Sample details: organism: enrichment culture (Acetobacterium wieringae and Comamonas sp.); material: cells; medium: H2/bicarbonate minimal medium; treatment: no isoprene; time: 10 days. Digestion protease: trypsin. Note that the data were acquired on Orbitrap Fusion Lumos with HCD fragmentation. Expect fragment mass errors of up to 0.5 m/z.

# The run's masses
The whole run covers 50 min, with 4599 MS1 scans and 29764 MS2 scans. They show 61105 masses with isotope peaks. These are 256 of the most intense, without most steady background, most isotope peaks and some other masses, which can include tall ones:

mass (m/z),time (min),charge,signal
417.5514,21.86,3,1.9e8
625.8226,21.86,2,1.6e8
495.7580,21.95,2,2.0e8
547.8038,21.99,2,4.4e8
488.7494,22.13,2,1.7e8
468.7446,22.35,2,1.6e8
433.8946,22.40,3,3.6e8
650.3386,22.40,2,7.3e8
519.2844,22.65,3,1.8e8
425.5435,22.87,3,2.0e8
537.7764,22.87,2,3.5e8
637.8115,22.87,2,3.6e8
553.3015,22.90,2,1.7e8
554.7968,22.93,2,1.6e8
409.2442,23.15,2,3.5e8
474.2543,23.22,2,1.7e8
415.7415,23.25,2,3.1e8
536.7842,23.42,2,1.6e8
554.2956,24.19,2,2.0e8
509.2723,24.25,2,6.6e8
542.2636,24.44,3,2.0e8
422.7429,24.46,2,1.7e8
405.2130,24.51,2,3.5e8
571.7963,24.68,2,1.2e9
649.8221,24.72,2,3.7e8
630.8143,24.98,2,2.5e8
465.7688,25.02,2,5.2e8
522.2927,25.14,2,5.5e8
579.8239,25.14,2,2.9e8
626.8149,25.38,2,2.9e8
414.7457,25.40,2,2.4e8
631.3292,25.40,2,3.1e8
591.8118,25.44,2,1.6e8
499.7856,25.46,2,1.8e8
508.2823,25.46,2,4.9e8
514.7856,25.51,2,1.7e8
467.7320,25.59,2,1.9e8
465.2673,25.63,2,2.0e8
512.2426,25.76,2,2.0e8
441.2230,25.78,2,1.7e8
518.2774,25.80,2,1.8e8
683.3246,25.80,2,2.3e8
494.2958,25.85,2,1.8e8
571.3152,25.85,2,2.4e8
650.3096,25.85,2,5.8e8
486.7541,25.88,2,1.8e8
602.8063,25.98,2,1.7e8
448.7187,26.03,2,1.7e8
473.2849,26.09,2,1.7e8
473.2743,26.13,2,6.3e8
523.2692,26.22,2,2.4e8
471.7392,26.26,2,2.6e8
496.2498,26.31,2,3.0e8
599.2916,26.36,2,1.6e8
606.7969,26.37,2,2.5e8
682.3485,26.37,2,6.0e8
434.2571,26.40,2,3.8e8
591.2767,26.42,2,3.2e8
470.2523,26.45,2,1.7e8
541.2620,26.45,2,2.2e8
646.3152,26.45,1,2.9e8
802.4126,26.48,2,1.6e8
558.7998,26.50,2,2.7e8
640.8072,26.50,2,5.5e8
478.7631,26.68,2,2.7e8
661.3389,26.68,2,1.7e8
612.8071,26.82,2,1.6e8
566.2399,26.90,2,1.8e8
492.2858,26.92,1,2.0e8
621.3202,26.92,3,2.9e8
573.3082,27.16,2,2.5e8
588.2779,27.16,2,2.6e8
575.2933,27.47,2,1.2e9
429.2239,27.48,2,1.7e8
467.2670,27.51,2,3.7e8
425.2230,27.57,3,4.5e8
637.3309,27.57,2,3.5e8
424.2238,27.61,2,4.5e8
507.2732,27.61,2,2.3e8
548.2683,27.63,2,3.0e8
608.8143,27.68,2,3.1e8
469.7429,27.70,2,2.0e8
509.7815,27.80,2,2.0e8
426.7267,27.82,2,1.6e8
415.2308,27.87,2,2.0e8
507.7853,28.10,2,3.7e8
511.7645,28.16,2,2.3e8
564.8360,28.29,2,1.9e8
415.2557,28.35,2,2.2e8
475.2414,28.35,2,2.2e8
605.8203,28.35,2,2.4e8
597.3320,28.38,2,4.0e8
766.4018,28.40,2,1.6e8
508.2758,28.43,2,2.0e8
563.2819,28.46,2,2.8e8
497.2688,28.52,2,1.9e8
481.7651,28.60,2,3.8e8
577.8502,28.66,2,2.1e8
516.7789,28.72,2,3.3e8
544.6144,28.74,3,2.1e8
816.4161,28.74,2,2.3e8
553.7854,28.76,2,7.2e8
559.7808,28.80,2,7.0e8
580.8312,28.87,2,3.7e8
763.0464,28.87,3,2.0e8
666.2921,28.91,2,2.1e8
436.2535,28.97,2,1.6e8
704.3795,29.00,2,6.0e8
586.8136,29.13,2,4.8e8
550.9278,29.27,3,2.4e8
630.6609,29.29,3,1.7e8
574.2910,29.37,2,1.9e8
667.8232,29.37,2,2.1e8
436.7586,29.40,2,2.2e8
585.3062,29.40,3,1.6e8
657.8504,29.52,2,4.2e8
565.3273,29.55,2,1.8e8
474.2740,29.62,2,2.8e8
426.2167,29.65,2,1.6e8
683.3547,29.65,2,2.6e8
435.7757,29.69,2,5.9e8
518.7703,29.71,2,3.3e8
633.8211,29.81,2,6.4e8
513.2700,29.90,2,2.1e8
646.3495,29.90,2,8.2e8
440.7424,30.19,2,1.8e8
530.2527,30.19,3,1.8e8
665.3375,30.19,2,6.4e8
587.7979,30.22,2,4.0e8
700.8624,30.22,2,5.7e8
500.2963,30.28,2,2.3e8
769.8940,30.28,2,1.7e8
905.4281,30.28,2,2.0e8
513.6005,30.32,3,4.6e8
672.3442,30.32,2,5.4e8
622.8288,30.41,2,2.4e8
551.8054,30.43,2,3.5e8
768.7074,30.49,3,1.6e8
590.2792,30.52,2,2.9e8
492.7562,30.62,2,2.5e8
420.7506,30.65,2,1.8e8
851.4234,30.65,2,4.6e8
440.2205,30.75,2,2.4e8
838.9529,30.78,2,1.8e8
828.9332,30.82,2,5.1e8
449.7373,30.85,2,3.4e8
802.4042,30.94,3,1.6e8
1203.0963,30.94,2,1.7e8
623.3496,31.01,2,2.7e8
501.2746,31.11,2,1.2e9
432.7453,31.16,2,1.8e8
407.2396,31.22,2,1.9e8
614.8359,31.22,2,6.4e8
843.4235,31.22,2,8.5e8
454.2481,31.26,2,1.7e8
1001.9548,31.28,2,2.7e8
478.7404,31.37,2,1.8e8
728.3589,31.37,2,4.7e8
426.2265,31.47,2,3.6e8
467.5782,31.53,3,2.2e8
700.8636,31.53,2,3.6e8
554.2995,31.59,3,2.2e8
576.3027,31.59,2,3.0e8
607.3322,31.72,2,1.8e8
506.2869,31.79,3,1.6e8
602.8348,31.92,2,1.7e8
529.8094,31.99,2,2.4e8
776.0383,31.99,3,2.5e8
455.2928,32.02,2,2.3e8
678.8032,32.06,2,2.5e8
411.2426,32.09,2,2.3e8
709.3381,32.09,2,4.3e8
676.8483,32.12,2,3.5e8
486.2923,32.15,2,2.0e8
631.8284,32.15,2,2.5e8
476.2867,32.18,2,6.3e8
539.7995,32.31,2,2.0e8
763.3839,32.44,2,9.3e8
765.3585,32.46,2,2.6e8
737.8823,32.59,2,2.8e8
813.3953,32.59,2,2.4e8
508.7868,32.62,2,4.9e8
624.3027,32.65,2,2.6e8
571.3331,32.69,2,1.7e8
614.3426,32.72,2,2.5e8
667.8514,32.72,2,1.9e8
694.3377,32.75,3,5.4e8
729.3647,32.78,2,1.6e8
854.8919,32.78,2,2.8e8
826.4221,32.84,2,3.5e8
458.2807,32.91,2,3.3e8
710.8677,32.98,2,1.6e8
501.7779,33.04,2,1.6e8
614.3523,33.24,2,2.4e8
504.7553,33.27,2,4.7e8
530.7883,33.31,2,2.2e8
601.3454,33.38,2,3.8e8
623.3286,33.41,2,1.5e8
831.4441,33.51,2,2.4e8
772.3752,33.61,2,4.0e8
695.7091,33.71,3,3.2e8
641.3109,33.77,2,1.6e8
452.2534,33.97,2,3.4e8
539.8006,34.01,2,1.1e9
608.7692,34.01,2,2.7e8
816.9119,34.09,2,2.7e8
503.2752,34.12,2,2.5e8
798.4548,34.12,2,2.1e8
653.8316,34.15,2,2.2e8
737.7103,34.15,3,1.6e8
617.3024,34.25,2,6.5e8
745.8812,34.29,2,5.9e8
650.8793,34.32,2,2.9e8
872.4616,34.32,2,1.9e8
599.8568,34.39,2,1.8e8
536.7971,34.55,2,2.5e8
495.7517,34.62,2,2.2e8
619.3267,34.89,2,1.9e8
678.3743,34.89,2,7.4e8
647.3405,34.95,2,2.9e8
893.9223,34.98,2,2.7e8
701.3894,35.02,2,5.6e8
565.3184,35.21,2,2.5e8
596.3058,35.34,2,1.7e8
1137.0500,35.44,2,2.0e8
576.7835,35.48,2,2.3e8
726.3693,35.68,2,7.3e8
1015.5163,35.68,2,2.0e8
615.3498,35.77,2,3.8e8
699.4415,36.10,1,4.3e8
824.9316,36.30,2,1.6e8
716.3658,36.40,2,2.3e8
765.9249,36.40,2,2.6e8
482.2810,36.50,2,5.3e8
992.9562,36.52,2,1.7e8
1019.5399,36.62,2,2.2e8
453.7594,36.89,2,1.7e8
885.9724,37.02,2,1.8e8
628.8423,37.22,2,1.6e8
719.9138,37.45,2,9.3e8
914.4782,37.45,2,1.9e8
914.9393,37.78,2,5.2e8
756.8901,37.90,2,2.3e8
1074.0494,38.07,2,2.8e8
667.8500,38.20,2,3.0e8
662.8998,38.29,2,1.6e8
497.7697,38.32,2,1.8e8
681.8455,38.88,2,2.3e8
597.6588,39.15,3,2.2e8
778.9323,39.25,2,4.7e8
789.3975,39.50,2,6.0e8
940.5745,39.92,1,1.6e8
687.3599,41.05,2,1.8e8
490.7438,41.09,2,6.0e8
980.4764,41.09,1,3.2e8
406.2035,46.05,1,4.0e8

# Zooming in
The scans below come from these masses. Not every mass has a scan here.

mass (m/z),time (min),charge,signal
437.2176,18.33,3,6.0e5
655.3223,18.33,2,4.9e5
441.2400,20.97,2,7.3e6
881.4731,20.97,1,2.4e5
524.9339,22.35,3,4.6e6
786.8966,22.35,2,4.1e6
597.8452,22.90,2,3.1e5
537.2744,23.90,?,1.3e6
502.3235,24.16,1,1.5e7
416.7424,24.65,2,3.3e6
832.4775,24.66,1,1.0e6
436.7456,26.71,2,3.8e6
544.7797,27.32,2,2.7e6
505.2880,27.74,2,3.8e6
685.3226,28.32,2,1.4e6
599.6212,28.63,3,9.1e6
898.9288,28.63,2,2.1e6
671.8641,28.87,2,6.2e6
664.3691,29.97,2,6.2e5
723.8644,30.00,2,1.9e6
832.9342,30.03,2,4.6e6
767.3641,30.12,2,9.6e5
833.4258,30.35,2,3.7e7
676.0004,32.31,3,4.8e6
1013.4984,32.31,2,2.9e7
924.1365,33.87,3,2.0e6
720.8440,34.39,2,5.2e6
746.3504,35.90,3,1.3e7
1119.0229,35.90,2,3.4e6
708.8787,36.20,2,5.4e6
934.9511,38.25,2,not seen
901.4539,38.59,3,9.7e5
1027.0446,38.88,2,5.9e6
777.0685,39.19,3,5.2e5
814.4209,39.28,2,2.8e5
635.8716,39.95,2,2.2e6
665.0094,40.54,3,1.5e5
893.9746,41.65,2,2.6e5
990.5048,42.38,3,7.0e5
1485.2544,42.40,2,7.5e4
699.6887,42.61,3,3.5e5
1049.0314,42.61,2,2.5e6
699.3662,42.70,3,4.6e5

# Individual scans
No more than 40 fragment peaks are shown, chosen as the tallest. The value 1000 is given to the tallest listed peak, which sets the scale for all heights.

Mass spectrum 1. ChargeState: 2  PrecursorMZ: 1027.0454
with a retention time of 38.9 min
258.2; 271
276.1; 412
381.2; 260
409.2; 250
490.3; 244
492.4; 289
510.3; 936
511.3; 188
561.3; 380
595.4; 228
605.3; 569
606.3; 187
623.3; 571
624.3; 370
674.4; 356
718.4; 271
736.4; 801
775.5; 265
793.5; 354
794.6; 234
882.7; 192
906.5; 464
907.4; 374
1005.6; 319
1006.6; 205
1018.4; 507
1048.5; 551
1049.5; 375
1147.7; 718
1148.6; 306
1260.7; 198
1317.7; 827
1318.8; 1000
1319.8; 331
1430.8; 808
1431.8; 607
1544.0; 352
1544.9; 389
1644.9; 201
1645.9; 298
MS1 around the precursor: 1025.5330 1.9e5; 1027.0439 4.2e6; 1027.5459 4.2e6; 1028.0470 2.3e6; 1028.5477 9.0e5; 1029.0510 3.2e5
Ranked matches:
#1 GVDHTILGIVGDTTLADVEK (prob. 0.99)
Assignments:
b5: 510.3
y13: 1317.7
y14: 1430.8
b7: 736.4
y11: 1147.7
y14 13C: 1431.8
b6: 623.3
b6-18: 605.3
y10: 1048.5
p-18^2: 1018.4
b9: 906.5
y2: 276.1
y15 13C: 1544.9
y5: 561.3
y10 13C: 1049.5
y6: 674.4
b8: 793.5
y15: 1544.0
b10: 1005.6
y11 13C: 1148.6
y2-18: 258.2
b7-18: 718.4
y7 or b8-18: 775.5
a4: 381.2
b4: 409.2
y4: 490.3
b8 13C: 794.6
a6: 595.4
b10 13C: 1006.6
y16: 1644.9
y12: 1260.7
y17-18^2: 882.7
b5 13C: 511.3
b6-18 13C: 606.3

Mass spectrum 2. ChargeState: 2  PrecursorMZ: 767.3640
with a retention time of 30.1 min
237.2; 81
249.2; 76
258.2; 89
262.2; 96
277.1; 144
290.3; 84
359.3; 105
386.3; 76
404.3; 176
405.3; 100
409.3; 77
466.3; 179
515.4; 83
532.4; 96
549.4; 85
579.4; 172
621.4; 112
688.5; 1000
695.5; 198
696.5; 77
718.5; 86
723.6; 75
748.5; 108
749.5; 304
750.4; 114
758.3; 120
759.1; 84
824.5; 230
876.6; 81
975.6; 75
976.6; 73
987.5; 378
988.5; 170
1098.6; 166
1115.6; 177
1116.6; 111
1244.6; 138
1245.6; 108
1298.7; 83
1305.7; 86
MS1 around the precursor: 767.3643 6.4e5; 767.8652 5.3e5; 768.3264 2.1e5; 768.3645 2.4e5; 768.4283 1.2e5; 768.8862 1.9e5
Ranked matches:
#1 AAFEQYEYQTGVK (prob. 0.99)
Assignments:
y8: 987.5
y7: 824.5
y6: 695.5
y9: 1115.6
y4: 404.3
y8 13C: 988.5
y9-17: 1098.6
y10: 1244.6
p-18^2: 758.3
y9 13C: 1116.6
y10 13C: 1245.6
y5: 532.4
a3: 262.2
y9-18^2: 549.4
b3: 290.3
y5-17: 515.4
y4-18: 386.3

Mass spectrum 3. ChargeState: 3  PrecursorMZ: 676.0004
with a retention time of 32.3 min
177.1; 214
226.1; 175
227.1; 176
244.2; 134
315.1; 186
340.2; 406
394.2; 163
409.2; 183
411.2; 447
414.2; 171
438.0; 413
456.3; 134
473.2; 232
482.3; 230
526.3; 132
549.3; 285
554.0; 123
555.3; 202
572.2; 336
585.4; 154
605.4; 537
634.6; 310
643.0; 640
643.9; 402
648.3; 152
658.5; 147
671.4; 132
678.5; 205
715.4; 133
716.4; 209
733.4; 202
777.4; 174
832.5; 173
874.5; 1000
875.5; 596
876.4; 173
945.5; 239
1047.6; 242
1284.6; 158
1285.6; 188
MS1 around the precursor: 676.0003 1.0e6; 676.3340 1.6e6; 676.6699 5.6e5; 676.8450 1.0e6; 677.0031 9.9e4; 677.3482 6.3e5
Ranked matches:
#1 SANEAVVAPGANAPEVSWEK (prob. 0.90)
Assignments:
y7: 874.5
y12^2: 643.0
y7 13C: 875.5
y7^2: 438.0
b6: 572.2
y4: 549.3
y8: 945.5
b5: 473.2
y13^2: 678.5
b6-17: 555.3
y6: 777.4
y12: 1284.6
y11-18^2: 585.4
y5: 648.3
b5-17: 456.3
b7: 671.4

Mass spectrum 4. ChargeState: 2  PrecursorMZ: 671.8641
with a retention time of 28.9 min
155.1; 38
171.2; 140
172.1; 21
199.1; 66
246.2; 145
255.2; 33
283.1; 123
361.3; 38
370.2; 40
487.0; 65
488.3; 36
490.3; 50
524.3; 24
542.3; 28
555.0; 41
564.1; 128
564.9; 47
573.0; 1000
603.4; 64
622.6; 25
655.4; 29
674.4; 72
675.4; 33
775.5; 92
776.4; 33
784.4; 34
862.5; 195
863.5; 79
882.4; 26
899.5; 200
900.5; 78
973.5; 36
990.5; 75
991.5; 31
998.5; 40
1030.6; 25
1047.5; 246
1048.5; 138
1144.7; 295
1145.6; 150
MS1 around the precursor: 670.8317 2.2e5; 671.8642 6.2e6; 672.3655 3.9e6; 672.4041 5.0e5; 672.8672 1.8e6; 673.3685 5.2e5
Ranked matches:
#1 VVPGQSTALEDVK (prob. 0.99)
Assignments:
y11^2: 573.0
y11: 1144.7
y10: 1047.5
y8: 862.5
y11 13C: 1145.6
y2: 246.2
a2: 171.2
y10 13C: 1048.5
y7: 775.5
y8 13C: 863.5
y9: 990.5
y6: 674.4
b2: 199.1
y5: 603.4
y4: 490.3
y3: 361.3
y9-17: 973.5
y6 13C: 675.4
y7 13C: 776.4
y9 13C: 991.5
y12^2: 622.6
y10-17: 1030.6
y10^2: 524.3

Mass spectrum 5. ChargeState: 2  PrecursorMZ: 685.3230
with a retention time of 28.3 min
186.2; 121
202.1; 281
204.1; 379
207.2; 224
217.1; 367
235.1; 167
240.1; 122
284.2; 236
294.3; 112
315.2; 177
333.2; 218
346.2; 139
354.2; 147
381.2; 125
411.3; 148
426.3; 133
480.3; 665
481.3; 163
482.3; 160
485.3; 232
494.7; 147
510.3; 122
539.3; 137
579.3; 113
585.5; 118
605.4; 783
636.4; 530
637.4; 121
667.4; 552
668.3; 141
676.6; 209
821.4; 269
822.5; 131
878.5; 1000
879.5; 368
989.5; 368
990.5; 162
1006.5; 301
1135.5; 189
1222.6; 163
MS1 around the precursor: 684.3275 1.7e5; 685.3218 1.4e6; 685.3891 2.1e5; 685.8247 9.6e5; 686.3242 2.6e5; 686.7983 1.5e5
Ranked matches:
#1 FSEQGGQGVFEGK (prob. 0.99)
Assignments:
y9: 878.5
y4: 480.3
y6: 636.4
y2: 204.1
y9 13C: 879.5
y10-17: 989.5
b2-18: 217.1
y10: 1006.5
y8: 821.4
a2: 207.2
y3: 333.2
p-18^2: 676.6
y11: 1135.5
y3-18: 315.2
b2: 235.1
y12: 1222.6
y4 13C: 481.3
y10-17 13C: 990.5
y8^2: 411.3
b3-18: 346.2
y8 13C: 822.5
y2-18: 186.2
y6 13C: 637.4
y5: 579.3

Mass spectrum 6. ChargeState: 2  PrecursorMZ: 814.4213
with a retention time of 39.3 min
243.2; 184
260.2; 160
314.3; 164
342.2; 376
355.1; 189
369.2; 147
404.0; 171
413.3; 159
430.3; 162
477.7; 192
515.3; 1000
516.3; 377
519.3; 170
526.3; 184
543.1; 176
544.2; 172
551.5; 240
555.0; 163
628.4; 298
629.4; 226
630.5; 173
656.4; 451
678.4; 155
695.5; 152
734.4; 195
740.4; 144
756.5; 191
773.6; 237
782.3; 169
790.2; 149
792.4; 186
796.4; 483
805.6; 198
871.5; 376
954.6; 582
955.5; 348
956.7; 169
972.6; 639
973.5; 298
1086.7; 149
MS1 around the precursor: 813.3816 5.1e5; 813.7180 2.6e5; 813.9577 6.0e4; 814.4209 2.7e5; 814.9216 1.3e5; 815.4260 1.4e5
Ranked matches:
#1 (pyro)-QVMSNLTDQLPSAIK (prob. 0.99)
Assignments:
y5: 515.3
y9: 972.6
b6: 656.4
y5 13C: 516.3
b3: 342.2
y8: 871.5
y9 13C: 973.5
y6: 628.4
p-18^2: 805.6
y7: 756.5
y2-17: 243.2
b5-17: 526.3
a3 or y3-17: 314.3
y2: 260.2
b7-17: 740.4

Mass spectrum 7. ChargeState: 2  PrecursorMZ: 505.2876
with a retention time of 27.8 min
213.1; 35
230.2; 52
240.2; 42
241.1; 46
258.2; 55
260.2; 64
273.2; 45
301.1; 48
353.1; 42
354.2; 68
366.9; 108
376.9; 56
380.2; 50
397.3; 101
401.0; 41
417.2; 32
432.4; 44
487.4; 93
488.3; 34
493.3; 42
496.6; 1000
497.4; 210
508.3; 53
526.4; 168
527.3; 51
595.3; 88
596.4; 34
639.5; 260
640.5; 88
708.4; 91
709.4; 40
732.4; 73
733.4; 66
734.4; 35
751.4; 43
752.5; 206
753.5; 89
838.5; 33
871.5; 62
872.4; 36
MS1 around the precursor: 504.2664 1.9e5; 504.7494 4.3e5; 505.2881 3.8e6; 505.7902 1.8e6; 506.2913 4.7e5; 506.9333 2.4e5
Ranked matches:
#1 QEILEHLK (prob. 0.99)
Assignments:
p-18^2: 496.6
y5: 639.5
y6: 752.5
y4: 526.4
b6-18^2: 366.9
y3: 397.3
y6 13C: 753.5
b5-18: 595.3
y5 13C: 640.5
b6-18: 732.4
b3-17: 354.2
y2: 260.2
y6^2: 376.9
b2: 258.2
y4-18: 508.3
a2: 230.2
y4 13C: 527.3
y3-17: 380.2
b2-17: 241.1
b2-18: 240.2

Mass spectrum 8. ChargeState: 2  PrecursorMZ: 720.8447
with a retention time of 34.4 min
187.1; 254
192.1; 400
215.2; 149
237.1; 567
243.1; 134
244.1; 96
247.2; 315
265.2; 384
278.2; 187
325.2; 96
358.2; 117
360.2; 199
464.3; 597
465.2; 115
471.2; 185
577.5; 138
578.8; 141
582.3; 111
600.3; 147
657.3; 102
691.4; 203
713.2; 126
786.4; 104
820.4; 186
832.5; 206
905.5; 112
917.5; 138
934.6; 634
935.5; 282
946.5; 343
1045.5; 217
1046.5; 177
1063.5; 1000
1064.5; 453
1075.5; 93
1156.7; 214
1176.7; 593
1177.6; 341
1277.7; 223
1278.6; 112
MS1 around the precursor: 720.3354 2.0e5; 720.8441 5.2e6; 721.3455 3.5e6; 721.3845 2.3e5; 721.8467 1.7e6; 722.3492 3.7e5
Ranked matches:
#1 YTIENENIWMK (prob. 0.99)
Assignments:
y8: 1063.5
y7: 934.6
y3: 464.3
y9: 1176.7
a2: 237.1
y8 13C: 1064.5
b2: 265.2
y9 13C: 1177.6
b2-18: 247.2
y7 13C: 935.5
y10: 1277.7
y8-18: 1045.5
y5: 691.4
b3-18: 360.2
y2: 278.2
y6: 820.4
y4: 577.5
y7-17: 917.5
y3 13C: 465.2
y10 13C: 1278.6

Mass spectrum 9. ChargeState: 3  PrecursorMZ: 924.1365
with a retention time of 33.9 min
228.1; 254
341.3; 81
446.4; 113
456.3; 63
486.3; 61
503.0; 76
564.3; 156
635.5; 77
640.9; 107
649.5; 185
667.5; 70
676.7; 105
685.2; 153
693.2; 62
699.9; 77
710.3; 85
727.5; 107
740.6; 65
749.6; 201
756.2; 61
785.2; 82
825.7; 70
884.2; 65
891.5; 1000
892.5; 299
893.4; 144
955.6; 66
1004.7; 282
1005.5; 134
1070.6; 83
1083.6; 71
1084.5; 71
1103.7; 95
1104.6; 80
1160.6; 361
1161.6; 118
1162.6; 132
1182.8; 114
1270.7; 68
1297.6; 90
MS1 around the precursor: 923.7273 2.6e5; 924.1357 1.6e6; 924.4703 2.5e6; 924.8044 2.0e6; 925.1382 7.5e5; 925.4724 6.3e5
Ranked matches:
#1 VQLDQNKEQVDAELGVLPTESAQMK (prob. 0.99)
Assignments:
y8: 891.5
y11: 1160.6
y8 13C: 892.5
y9: 1004.7
b2: 228.1
b13^2: 749.6
b11^2: 649.5
y5: 564.3
b12^2: 685.2
y9 13C: 1005.5
y11 13C: 1161.6
b10: 1182.8
y8^2: 446.4
y10: 1103.7
b11: 1297.6
b3: 341.3
y10 13C: 1104.6
y9^2: 503.0
b9: 1083.6
b15-18^2: 825.7
b8: 955.6
b16^2: 884.2
b13-18^2: 740.6
b4: 456.3

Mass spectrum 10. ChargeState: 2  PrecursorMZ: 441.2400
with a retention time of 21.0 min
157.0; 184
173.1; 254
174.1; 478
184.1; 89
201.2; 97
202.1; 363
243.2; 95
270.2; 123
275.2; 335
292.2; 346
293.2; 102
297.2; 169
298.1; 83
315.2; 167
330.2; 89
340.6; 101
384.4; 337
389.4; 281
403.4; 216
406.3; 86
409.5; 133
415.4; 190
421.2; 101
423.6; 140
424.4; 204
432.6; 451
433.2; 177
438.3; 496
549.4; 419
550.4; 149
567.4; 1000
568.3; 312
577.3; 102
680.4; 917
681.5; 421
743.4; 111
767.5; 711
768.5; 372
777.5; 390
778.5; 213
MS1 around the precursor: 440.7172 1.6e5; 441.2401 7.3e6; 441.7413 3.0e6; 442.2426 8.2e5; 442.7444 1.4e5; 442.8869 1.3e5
Ranked matches:
#1 NSIEYKK (prob. 0.98)
Assignments:
y4: 567.4
y5: 680.4
y6: 767.5
y3: 438.3
a2: 174.1
p-18^2: 432.6
y5 13C: 681.5
y6 13C: 768.5
b2: 202.1
y6^2: 384.4
y2: 275.2
y4 13C: 568.3
b3-18: 297.2
b3: 315.2
y3-17: 421.2
b2-18: 184.1

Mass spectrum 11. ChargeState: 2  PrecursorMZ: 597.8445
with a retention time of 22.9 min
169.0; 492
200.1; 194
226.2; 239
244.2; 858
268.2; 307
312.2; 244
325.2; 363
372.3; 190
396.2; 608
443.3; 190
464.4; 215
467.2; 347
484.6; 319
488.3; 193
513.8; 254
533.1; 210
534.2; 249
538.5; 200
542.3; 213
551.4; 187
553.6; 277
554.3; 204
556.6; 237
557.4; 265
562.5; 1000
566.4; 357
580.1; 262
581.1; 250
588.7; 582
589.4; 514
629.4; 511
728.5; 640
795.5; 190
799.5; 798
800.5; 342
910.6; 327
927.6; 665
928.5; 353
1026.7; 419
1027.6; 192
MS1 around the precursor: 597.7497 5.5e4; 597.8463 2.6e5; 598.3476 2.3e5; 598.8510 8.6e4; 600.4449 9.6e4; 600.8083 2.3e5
Ranked matches:
#1 APVQAVGEAKPK (prob. 0.99)
Assignments:
y11^2: 562.5
y2: 244.2
y8: 799.5
y9: 927.6
y7: 728.5
b4: 396.2
p-18^2: 588.7
y6: 629.4
y10: 1026.7
b6: 566.4
y9 13C: 928.5
b5: 467.2
y8 13C: 800.5
b3: 268.2
y11-18^2: 553.6
y10^2: 513.8
y2-18: 226.2
y9^2: 464.4
y5-18: 554.3
y10 13C: 1027.6
a9: 795.5
y4: 443.3
y3: 372.3

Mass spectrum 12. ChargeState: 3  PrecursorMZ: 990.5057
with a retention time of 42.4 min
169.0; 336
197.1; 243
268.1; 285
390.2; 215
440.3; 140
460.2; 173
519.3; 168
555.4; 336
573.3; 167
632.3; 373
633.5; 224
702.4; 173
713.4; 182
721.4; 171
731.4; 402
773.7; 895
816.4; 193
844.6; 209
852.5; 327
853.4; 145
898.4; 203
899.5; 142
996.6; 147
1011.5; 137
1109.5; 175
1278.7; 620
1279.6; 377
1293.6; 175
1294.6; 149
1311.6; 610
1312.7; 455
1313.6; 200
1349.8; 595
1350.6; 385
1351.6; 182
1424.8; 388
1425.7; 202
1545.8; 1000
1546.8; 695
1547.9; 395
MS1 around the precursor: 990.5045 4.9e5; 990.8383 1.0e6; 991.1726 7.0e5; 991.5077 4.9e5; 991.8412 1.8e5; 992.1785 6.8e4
Ranked matches:
#1 AGPSTPVEISGLSDIPVAGDDFIVLENEK (prob. 0.90)
Assignments:
y14: 1545.8
y14^2: 773.7
y14 13C: 1546.8
y11: 1278.7
b14: 1311.6
y12: 1349.8
b14 13C: 1312.7
y6: 731.4
b15: 1424.8
y12 13C: 1350.6
y11 13C: 1279.6
y5: 632.3
b12^2: 555.4
b9: 852.5
y3: 390.2
y7: 844.6
b15 13C: 1425.7
b14-18: 1293.6
b12: 1109.5
b8-18: 721.4
y4: 519.3
b14-18 13C: 1294.6
b11: 996.6
b9 13C: 853.4

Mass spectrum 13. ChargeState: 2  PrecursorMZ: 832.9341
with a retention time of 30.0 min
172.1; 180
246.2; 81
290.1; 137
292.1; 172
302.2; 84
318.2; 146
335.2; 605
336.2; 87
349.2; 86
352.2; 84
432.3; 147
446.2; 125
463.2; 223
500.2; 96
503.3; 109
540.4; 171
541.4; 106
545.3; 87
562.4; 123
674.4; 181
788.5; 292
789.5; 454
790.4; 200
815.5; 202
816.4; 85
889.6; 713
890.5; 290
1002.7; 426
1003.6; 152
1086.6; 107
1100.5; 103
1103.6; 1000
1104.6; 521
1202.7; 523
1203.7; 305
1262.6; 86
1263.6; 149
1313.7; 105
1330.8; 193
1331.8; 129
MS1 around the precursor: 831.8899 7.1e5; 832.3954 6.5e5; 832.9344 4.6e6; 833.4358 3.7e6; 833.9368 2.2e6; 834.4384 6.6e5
Ranked matches:
#1 NGYQVTITNGNASVVK (prob. 0.99)
Assignments:
y11: 1103.6
y9: 889.6
b3: 335.2
y12: 1202.7
y11 13C: 1104.6
y10: 1002.7
y12 13C: 1203.7
y8: 788.5
y9 13C: 890.5
b4: 463.2
y13: 1330.8
y7: 674.4
b2: 172.1
y10 13C: 1003.6
y4: 432.3
b3-17: 318.2
y13 13C: 1331.8
b4-17: 446.2
b5: 562.4
y5: 503.3
y11-17: 1086.6
y13-17: 1313.7
b5-17: 545.3
y2: 246.2

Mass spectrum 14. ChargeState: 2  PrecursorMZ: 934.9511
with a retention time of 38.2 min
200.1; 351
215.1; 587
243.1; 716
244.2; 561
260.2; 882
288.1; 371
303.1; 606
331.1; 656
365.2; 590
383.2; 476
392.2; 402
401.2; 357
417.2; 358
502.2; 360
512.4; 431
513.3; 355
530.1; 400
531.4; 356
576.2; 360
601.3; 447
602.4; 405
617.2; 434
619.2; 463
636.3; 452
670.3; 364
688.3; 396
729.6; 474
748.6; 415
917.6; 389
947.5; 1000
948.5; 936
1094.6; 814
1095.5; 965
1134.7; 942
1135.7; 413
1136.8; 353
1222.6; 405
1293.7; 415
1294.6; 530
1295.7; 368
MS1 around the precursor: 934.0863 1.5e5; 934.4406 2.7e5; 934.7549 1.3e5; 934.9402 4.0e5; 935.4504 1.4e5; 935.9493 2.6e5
Ranked matches:
#1 (ac)-MEFDAVGTDLGSISEKK (prob. 0.90)
Assignments:
y11: 1134.7
b2: 303.1
b5: 636.3
y7: 748.6
y11 13C: 1135.7

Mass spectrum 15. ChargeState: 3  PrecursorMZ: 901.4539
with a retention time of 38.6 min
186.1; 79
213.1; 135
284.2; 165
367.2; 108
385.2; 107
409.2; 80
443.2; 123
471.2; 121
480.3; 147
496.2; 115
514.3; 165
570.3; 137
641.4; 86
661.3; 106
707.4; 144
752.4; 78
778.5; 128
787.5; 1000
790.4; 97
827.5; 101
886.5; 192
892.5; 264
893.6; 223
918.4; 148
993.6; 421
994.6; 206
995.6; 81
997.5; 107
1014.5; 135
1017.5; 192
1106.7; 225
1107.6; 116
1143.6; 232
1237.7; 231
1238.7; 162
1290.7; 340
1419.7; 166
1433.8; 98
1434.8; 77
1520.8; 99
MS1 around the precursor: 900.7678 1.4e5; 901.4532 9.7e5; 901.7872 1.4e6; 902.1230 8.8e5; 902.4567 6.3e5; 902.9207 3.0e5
Ranked matches:
#1 ANADAPIVSTVDDPVMITNANLAYAR (prob. 0.90)
Assignments:
y9: 993.6
y8: 892.5
y11: 1237.7
y10: 1106.7
y9 13C: 994.6
y11 13C: 1238.7
y4: 480.3
y6: 707.4
y7: 778.5
b5: 443.2
y10 13C: 1107.6
y13: 1433.8
y3: 409.2
b2: 186.1
b8: 752.4
y13 13C: 1434.8

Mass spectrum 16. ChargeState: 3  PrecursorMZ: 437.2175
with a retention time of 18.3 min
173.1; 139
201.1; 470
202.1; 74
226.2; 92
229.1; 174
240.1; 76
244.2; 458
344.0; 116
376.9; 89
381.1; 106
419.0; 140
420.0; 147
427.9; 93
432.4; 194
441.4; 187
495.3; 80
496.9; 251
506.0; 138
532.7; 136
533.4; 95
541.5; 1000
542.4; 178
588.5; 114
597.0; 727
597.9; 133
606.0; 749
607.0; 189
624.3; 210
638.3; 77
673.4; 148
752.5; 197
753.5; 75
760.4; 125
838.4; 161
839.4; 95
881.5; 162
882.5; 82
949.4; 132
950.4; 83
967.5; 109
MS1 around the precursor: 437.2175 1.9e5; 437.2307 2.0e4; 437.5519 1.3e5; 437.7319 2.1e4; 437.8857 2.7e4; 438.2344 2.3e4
Ranked matches:
#1 VEAEEKENHPK (prob. 0.99)
Assignments:
y9^2: 541.5
y10^2: 606.0
y10-18^2: 597.0
a2: 201.1
y2: 244.2
y8-18^2: 496.9
y5: 624.3
y6: 752.5
y7-18^2: 432.4
y7^2: 441.4
b2: 229.1
y7: 881.5
y8^2: 506.0
b6^2: 344.0
y2-18: 226.2
y6^2: 376.9
y7 13C: 882.5
y4: 495.3
y6 13C: 753.5

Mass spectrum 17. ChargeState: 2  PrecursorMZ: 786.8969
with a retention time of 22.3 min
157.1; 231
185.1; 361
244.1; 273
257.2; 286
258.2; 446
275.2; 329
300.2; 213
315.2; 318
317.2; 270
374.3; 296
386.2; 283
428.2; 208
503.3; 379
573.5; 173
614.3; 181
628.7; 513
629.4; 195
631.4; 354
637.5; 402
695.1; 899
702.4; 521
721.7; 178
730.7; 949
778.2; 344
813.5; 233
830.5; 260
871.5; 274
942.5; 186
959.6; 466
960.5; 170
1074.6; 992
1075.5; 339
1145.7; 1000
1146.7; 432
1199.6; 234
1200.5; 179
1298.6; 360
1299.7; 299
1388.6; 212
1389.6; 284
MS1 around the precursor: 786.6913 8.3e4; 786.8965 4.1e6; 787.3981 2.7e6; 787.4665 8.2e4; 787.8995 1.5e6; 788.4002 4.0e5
Ranked matches:
#1 IADQADEQAKEVQK (prob. 0.99)
Assignments:
y10: 1145.7
y9: 1074.6
y13^2: 730.7
y12^2: 695.1
y6: 702.4
y8: 959.6
y2-17: 258.2
y10 13C: 1146.7
y11^2: 637.5
y4: 503.3
b2: 185.1
b12: 1298.6
y5: 631.4
p-18^2: 778.2
y9 13C: 1075.5
y2: 275.2
b12 13C: 1299.7
y3: 374.3
y2-18: 257.2
b8: 871.5
y7: 830.5
b11: 1199.6
y7-17: 813.5
a2: 157.1
b3: 300.2
y12: 1388.6
b4: 428.2
b9 or y8-17: 942.5
b6: 614.3
b11 13C: 1200.5
y10^2: 573.5
y8 13C: 960.5

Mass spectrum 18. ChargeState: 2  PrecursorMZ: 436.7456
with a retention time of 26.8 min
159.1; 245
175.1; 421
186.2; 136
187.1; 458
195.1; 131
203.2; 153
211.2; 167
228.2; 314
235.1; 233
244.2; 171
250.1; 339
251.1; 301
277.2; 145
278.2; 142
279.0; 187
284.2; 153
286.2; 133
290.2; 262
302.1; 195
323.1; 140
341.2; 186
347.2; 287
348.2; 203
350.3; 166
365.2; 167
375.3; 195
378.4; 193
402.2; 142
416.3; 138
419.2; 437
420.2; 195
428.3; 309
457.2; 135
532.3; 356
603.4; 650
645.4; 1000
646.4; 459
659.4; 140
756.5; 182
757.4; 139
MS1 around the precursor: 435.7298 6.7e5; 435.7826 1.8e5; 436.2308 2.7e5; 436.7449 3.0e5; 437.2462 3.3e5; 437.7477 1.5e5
Ranked matches:
#1 VQIIEDR (prob. 0.95)
Assignments:
y5: 645.4
y5 13C: 646.4
y3: 419.2
y1: 175.1
y4: 532.3
b2: 228.2
y2: 290.2
b3: 341.2
b2-17: 211.2
y5^2 or b3-18: 323.1

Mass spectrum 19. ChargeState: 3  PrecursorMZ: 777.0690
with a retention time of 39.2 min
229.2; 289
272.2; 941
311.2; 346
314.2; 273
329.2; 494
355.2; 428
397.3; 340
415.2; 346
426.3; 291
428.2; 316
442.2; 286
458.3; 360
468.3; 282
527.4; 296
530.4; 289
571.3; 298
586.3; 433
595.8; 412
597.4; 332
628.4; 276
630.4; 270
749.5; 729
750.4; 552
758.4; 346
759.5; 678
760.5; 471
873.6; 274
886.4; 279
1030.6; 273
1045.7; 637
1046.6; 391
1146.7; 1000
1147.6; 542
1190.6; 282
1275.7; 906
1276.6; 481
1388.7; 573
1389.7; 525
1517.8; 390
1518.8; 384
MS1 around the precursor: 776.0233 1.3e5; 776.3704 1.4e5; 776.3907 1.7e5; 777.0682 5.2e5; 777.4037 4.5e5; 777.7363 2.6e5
Ranked matches:
#1 GDVVGVTALELETGDLYELHAK (prob. 0.50)
#2 GDVVGVTAIELETGDLYELHAK (prob. 0.50)
Assignments under the best match:
y10: 1146.7
b3: 272.2
y11: 1275.7
y13^2: 759.5
y9: 1045.7
y12: 1388.7
y10 13C: 1147.6
y12 13C: 1389.7
y11 13C: 1276.6
y3: 355.2
y9 13C: 1046.6
y13: 1517.8
y13 13C: 1518.8
y21^3: 758.4
y5: 597.4
b5: 428.2
b6: 527.4
y11^3: 426.3
y4: 468.3
b7: 628.4
y7: 873.6

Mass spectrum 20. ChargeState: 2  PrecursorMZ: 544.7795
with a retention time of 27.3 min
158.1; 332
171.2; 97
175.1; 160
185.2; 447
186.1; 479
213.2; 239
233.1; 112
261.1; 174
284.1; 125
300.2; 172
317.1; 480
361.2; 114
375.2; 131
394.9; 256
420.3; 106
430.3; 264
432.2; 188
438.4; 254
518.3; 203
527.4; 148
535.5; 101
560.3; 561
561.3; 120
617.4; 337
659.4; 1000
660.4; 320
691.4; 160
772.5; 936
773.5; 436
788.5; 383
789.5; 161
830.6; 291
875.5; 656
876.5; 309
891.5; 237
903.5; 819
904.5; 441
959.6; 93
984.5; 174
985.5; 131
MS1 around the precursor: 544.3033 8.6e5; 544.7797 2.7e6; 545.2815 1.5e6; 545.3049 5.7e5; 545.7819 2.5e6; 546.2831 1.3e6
Ranked matches:
#1 NAMLVQAGER (prob. 0.99)
Assignments:
y6: 659.4
y7: 772.5
y8: 903.5
y5: 560.3
b3: 317.1
b2: 186.1
y8 13C: 904.5
y7 13C: 773.5
a2: 158.1
y6 13C: 660.4
b4: 430.3
y4: 432.2
b3-17: 300.2
y1: 175.1
y5 13C: 561.3
y3: 361.2

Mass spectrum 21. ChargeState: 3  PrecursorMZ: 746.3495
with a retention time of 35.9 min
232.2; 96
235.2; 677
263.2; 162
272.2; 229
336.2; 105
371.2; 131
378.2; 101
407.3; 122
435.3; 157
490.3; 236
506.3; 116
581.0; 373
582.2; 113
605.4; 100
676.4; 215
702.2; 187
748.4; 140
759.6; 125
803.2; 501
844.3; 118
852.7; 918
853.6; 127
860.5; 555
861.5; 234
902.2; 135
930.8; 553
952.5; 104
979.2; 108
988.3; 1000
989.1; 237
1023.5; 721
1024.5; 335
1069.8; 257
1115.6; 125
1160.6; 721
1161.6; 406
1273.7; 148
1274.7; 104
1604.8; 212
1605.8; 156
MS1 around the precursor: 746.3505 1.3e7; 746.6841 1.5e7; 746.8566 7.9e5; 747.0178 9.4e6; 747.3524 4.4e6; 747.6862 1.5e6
Ranked matches:
#1 VYDGVVSDEIHYLAADEEGR (prob. 0.99)
Assignments:
y18^2: 988.3
y15^2: 852.7
y10: 1160.6
y9: 1023.5
a2: 235.2
y8: 860.5
y17^2: 930.8
y14^2: 803.2
y10 13C: 1161.6
y10^2: 581.0
y9 13C: 1024.5
y19^2: 1069.8
y4: 490.3
y8 13C: 861.5
y6: 676.4
y14: 1604.8
y12^2: 702.2
b2: 263.2
b4: 435.3
y14 13C: 1605.8
y11: 1273.7
y16^2: 902.2
y13^2: 759.6
a4: 407.3
a5: 506.3
y18-18^2: 979.2
y11 13C: 1274.7
b3: 378.2
y5: 605.4
y2: 232.2

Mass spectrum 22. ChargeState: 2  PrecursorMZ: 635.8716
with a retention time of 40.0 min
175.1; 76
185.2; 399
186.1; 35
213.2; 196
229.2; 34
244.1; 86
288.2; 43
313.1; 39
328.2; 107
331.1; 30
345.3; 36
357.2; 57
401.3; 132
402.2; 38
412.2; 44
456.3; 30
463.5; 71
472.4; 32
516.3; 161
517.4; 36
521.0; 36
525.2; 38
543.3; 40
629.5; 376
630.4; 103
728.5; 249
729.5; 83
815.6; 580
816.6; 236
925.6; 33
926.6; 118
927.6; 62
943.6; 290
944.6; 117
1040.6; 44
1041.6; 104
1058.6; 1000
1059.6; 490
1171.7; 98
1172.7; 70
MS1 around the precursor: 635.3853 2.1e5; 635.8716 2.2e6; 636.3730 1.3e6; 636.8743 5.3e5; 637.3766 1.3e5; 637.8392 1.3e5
Ranked matches:
#1 VLDQSVLDILR (prob. 0.99)
Assignments:
y9: 1058.6
y7: 815.6
y9 13C: 1059.6
a2: 185.2
y5: 629.5
y8: 943.6
y6: 728.5
y7 13C: 816.6
b2: 213.2
y4: 516.3
y3: 401.3
y8-17: 926.6
y8 13C: 944.6
b3: 328.2
y9-17: 1041.6
y5 13C: 630.4
y10: 1171.7
y6 13C: 729.5
y1: 175.1
y8-18^2: 463.5
y10 13C: 1172.7
y8-17 13C: 927.6
y9-18: 1040.6
y2: 288.2
b5: 543.3
b5-18: 525.2
y3 13C: 402.2
y9-18^2: 521.0
y4 13C: 517.4
y8-18: 925.6
y8^2: 472.4
b4: 456.3

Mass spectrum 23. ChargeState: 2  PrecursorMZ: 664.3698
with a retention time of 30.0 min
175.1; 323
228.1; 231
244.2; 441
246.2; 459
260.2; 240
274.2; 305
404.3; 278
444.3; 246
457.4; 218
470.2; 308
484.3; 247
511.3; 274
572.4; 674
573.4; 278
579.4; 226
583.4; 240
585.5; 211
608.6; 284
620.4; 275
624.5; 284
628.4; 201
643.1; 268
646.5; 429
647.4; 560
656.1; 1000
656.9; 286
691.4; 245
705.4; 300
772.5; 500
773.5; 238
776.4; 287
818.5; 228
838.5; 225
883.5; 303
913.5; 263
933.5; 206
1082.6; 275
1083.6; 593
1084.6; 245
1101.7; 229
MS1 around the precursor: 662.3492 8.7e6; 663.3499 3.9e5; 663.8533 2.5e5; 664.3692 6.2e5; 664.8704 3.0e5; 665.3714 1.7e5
Ranked matches:
#1 RALELQIEEAR (prob. 0.99)
Assignments:
y2: 246.2
y1: 175.1
b4: 470.2
b9: 1082.6
b5: 583.4
b2: 228.1

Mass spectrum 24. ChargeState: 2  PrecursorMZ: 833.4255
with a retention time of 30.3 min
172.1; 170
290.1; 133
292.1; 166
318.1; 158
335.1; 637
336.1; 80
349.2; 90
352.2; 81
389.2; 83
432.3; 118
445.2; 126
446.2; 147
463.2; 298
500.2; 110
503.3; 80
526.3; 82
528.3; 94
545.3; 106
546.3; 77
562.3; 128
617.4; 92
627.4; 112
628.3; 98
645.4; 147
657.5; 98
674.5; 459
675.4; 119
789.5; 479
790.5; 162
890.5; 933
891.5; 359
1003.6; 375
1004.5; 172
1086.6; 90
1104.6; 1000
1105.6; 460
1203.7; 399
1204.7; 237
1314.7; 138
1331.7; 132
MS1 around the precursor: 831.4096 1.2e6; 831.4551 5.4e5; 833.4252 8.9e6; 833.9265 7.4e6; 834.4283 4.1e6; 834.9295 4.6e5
Compared with scan 13, the neutral mass is about 0.98 Da heavier. The peaks in common include that scan's b2, b3, b4, b5, y4, y5 and y7.
Ranked matches:
#1 NGYQVTITN(deam)GNASVVK (prob. 0.98)
Assignments:
y11: 1104.6
y9: 890.5
b3: 335.1
y8: 789.5
y11 13C: 1105.6
y7: 674.5
y12: 1203.7
y10: 1003.6
y9 13C: 891.5
b4: 463.2
y12 13C: 1204.7
y10 13C: 1004.5
b2: 172.1
y8 13C: 790.5
b3-17: 318.1
b4-17: 446.2
b6-18: 645.4
y13-17: 1314.7
y13: 1331.7
b5: 562.3
b4-18: 445.2
y7 13C: 675.4
y4: 432.3
b5-17: 545.3
y13-18^2 or y7-17: 657.5
y6: 617.4
y11-18: 1086.6
y5: 503.3

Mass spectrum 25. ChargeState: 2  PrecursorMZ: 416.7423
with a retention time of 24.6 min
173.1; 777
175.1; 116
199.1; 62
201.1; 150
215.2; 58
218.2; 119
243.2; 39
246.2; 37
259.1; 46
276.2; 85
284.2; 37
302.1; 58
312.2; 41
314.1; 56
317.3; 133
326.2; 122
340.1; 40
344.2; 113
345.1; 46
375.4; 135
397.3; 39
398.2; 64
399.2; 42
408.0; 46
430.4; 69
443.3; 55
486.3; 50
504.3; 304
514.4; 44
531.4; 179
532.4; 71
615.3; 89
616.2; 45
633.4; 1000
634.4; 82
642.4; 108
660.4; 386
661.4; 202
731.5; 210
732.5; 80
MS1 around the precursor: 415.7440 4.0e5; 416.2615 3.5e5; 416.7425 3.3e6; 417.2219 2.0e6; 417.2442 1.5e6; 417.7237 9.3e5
Ranked matches:
#1 TAETLVAK (prob. 0.95)
Assignments:
b2: 173.1
y6: 660.4
y7: 731.5
y6 13C: 661.4
y5: 531.4
y2-17: 201.1
y3: 317.3
y2: 218.2
y6-18: 642.4
b6: 615.3
y7 13C: 732.5
y5 13C: 532.4
y4: 430.4
b3: 302.1
b6 13C: 616.2
y5-17: 514.4
b3-18: 284.2

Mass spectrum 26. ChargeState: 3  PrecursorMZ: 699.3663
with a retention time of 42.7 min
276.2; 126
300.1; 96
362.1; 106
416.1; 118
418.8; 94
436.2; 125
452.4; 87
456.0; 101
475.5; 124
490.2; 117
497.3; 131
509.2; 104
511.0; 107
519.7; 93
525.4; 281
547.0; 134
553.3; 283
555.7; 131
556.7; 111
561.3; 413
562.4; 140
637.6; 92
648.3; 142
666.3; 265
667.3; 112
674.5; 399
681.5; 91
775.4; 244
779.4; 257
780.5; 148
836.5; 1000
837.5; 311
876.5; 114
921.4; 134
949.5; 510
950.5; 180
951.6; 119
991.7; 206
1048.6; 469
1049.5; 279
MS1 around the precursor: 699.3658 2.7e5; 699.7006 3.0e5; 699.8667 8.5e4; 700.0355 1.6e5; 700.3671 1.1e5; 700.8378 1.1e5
Against scan 1, this peptide measures about 43.00 Da heavier. Shared peaks include scan 1's y2, y4, y5 and y6. Moved by the same mass: that scan's b5 to 553.3, b6 to 666.3, b7 to 779.4, b8 to 836.5, b9 to 949.5.
Ranked matches:
#1 (carb)-GVDHTILGIVGDTTLADVEK (prob. 0.80)
Assignments:
b8: 836.5
b9: 949.5
y10 or b10: 1048.6
y5: 561.3
y6: 674.5
b8 13C: 837.5
b5: 553.3
b6: 666.3
b7: 779.4
y7: 775.4
b9 13C: 950.5
b7 13C: 780.5
b6-18: 648.3
y5 13C: 562.4
y2: 276.2
b9^2: 475.5
y4: 490.2
y8: 876.5
b6 13C: 667.3
b8^2: 418.8

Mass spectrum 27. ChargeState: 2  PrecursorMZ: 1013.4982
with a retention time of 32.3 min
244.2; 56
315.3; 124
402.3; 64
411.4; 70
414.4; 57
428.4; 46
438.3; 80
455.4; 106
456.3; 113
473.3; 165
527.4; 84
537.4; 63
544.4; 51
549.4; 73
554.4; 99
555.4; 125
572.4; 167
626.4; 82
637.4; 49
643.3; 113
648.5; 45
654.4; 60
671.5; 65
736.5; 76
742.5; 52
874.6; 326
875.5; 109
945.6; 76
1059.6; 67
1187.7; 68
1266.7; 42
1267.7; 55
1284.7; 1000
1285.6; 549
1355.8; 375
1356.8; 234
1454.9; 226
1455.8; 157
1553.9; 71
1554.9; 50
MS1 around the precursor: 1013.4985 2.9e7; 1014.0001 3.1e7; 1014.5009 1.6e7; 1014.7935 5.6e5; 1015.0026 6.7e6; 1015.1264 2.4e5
The same neutral mass as scan 3, in a different charge state and at about the same time. Shared peaks include that scan's b5, b6, b7, y4, y5, y7, y8 and y12.
Ranked matches:
#1 SANEAVVAPGANAPEVSWEK (prob. 0.99)
Assignments:
y12: 1284.7
y12 13C: 1285.6
y13: 1355.8
y7: 874.6
y13 13C: 1356.8
y14: 1454.9
b6: 572.4
b5: 473.3
y14 13C: 1455.8
b6-17: 555.4
b5-17: 456.3
y7 13C: 875.5
b5-18: 455.4
b6-18: 554.4
y8: 945.6
y4: 549.4
y15: 1553.9
y11: 1187.7
y9: 1059.6
b7: 671.5
b4: 402.3
b7-17: 654.4
y12-17: 1267.7
b8: 742.5
a6: 544.4
y15 13C: 1554.9
y5: 648.5
y12-18: 1266.7

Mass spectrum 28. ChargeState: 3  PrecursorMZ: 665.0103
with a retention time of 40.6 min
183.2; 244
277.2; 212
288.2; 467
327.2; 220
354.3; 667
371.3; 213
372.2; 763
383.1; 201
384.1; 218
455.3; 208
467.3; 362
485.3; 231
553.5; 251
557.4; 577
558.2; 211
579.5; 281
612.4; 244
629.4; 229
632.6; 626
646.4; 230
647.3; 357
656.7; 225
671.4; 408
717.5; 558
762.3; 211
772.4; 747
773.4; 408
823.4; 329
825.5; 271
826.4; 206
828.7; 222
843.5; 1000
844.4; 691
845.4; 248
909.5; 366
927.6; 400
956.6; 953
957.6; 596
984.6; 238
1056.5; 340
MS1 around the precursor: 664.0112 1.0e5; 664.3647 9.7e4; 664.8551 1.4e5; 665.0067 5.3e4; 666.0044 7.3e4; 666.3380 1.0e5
Ranked matches: no peptide assigned

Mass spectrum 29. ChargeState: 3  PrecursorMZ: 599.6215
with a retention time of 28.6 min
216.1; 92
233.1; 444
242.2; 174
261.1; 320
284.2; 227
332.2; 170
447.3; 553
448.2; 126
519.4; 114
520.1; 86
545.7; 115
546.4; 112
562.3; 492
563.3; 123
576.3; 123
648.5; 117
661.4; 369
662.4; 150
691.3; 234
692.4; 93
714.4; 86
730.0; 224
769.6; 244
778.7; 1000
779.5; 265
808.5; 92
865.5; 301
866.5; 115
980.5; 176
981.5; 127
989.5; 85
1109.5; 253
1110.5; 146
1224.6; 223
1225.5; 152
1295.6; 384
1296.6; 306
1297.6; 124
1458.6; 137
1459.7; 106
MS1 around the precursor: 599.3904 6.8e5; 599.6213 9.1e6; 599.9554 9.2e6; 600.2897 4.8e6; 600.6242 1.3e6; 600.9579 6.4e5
Ranked matches:
#1 LKPYADEDGFVDYHK (prob. 0.99)
Assignments:
y13^2: 778.7
y3: 447.3
y4: 562.3
y11: 1295.6
y5: 661.4
y11 13C: 1296.6
y7: 865.5
y9: 1109.5
y13-18^2: 769.6
y2: 284.2
y12^2: 730.0
y10: 1224.6
y8: 980.5
b2: 242.2
y10 13C: 1225.5
y5 13C: 662.4
y9 13C: 1110.5
y12: 1458.6
y8 13C: 981.5
y3 13C: 448.2
y4 13C: 563.3
y11^2: 648.5
y7 13C: 866.5
y13^3: 519.4
y9-18^2: 546.4
y12 13C: 1459.7
y6: 808.5
b9: 989.5

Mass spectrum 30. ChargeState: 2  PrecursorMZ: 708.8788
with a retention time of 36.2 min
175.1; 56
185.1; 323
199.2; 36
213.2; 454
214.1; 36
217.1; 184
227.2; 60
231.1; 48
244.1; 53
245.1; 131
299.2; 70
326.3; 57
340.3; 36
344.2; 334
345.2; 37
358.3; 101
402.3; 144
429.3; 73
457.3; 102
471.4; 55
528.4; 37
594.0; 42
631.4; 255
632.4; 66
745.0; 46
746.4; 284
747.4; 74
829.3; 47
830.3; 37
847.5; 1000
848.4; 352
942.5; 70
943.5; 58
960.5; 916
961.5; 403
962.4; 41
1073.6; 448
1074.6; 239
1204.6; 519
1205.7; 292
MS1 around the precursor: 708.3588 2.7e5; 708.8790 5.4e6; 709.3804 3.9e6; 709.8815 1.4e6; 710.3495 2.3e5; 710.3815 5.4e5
Ranked matches:
#1 LVMLLTDNDNIR (prob. 0.99)
Assignments:
y7: 847.5
y8: 960.5
y10: 1204.6
b2: 213.2
y9: 1073.6
y8 13C: 961.5
y7 13C: 848.4
b3: 344.2
a2: 185.1
y10 13C: 1205.7
y6: 746.4
y5: 631.4
y9 13C: 1074.6
y3: 402.3
b4: 457.3
y6 13C: 747.4
a4: 429.3
y8-18: 942.5
y5 13C: 632.4
b3-18: 326.3
y1: 175.1
y10-18^2: 594.0
y9-18^2: 528.4

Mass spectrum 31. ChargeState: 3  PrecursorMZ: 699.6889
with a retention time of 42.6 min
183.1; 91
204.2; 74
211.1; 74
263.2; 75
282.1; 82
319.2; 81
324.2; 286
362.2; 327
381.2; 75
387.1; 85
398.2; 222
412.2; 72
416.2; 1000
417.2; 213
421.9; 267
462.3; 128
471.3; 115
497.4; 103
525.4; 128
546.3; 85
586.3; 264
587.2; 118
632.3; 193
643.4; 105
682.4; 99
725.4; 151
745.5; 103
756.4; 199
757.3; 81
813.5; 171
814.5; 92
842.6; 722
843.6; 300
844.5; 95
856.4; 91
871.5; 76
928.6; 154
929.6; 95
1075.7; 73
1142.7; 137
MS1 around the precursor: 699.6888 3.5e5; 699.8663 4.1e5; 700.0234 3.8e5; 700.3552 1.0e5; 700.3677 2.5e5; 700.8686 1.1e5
Ranked matches:
#1 DGVDPIGAMGNDIPLAVLSDK (prob. 0.90)
Assignments:
y8: 842.6
y8 13C: 843.6
y8^2: 421.9
y6: 632.3
b8: 725.4
y4: 462.3
y7: 745.5
b9: 856.4
b4: 387.1

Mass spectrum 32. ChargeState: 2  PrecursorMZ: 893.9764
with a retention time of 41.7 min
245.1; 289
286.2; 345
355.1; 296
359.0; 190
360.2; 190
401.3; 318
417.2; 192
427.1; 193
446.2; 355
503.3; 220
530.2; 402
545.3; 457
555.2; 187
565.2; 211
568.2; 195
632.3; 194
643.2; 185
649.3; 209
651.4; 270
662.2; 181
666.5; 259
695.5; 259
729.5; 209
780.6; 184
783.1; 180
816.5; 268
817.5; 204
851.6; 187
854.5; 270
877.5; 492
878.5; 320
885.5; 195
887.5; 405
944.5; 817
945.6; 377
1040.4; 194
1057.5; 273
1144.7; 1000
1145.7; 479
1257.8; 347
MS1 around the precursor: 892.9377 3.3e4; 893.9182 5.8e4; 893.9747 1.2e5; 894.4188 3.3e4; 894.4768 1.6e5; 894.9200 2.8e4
Ranked matches:
#1 DGLDEISLGAGTLVGELK (prob. 0.99)
Assignments:
y12: 1144.7
y10: 944.5
y12 13C: 1145.7
y5: 545.3
y9: 887.5
b5: 530.2
y10 13C: 945.6
y4: 446.2
y13: 1257.8
b3: 286.2
b4: 401.3
y11: 1057.5
y8: 816.5
b6: 643.2

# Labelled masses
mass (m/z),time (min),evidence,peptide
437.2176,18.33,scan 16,VEAEEKENHPK
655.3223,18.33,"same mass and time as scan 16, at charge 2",VEAEEKENHPK
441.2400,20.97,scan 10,NSIEYKK
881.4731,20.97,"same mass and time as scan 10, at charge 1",NSIEYKK
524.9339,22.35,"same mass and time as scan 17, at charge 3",IADQADEQAKEVQK
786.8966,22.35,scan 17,IADQADEQAKEVQK
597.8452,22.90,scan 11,APVQAVGEAKPK
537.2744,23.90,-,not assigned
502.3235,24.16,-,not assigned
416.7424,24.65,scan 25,TAETLVAK
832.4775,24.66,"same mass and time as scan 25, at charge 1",TAETLVAK
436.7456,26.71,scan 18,VQIIEDR
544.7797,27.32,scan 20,NAMLVQAGER
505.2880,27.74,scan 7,QEILEHLK
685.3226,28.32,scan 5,FSEQGGQGVFEGK
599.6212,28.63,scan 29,LKPYADEDGFVDYHK
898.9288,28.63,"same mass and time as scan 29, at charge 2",LKPYADEDGFVDYHK
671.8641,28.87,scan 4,VVPGQSTALEDVK
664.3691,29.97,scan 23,RALELQIEEAR
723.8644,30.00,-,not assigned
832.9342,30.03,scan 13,NGYQVTITNGNASVVK
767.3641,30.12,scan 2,AAFEQYEYQTGVK
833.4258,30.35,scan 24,NGYQVTITN(deam)GNASVVK
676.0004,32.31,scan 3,SANEAVVAPGANAPEVSWEK
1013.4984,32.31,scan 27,SANEAVVAPGANAPEVSWEK
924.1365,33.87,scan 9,VQLDQNKEQVDAELGVLPTESAQMK
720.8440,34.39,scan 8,YTIENENIWMK
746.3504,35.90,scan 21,VYDGVVSDEIHYLAADEEGR
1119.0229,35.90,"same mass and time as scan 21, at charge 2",VYDGVVSDEIHYLAADEEGR
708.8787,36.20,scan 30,LVMLLTDNDNIR
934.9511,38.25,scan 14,(ac)-MEFDAVGTDLGSISEKK
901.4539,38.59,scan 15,ANADAPIVSTVDDPVMITNANLAYAR
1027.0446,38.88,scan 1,GVDHTILGIVGDTTLADVEK
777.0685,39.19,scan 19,GDVVGVTALELETGDLYELHAK (I or L uncertain)
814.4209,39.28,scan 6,(pyro)-QVMSNLTDQLPSAIK
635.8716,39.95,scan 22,VLDQSVLDILR
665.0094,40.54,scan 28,not assigned
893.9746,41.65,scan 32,DGLDEISLGAGTLVGELK
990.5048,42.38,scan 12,AGPSTPVEISGLSDIPVAGDDFIVLENEK
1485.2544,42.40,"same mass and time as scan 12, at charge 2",AGPSTPVEISGLSDIPVAGDDFIVLENEK
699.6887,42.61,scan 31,DGVDPIGAMGNDIPLAVLSDK
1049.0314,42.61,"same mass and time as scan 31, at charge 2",DGVDPIGAMGNDIPLAVLSDK
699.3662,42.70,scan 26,(carb)-GVDHTILGIVGDTTLADVEK (uncertain)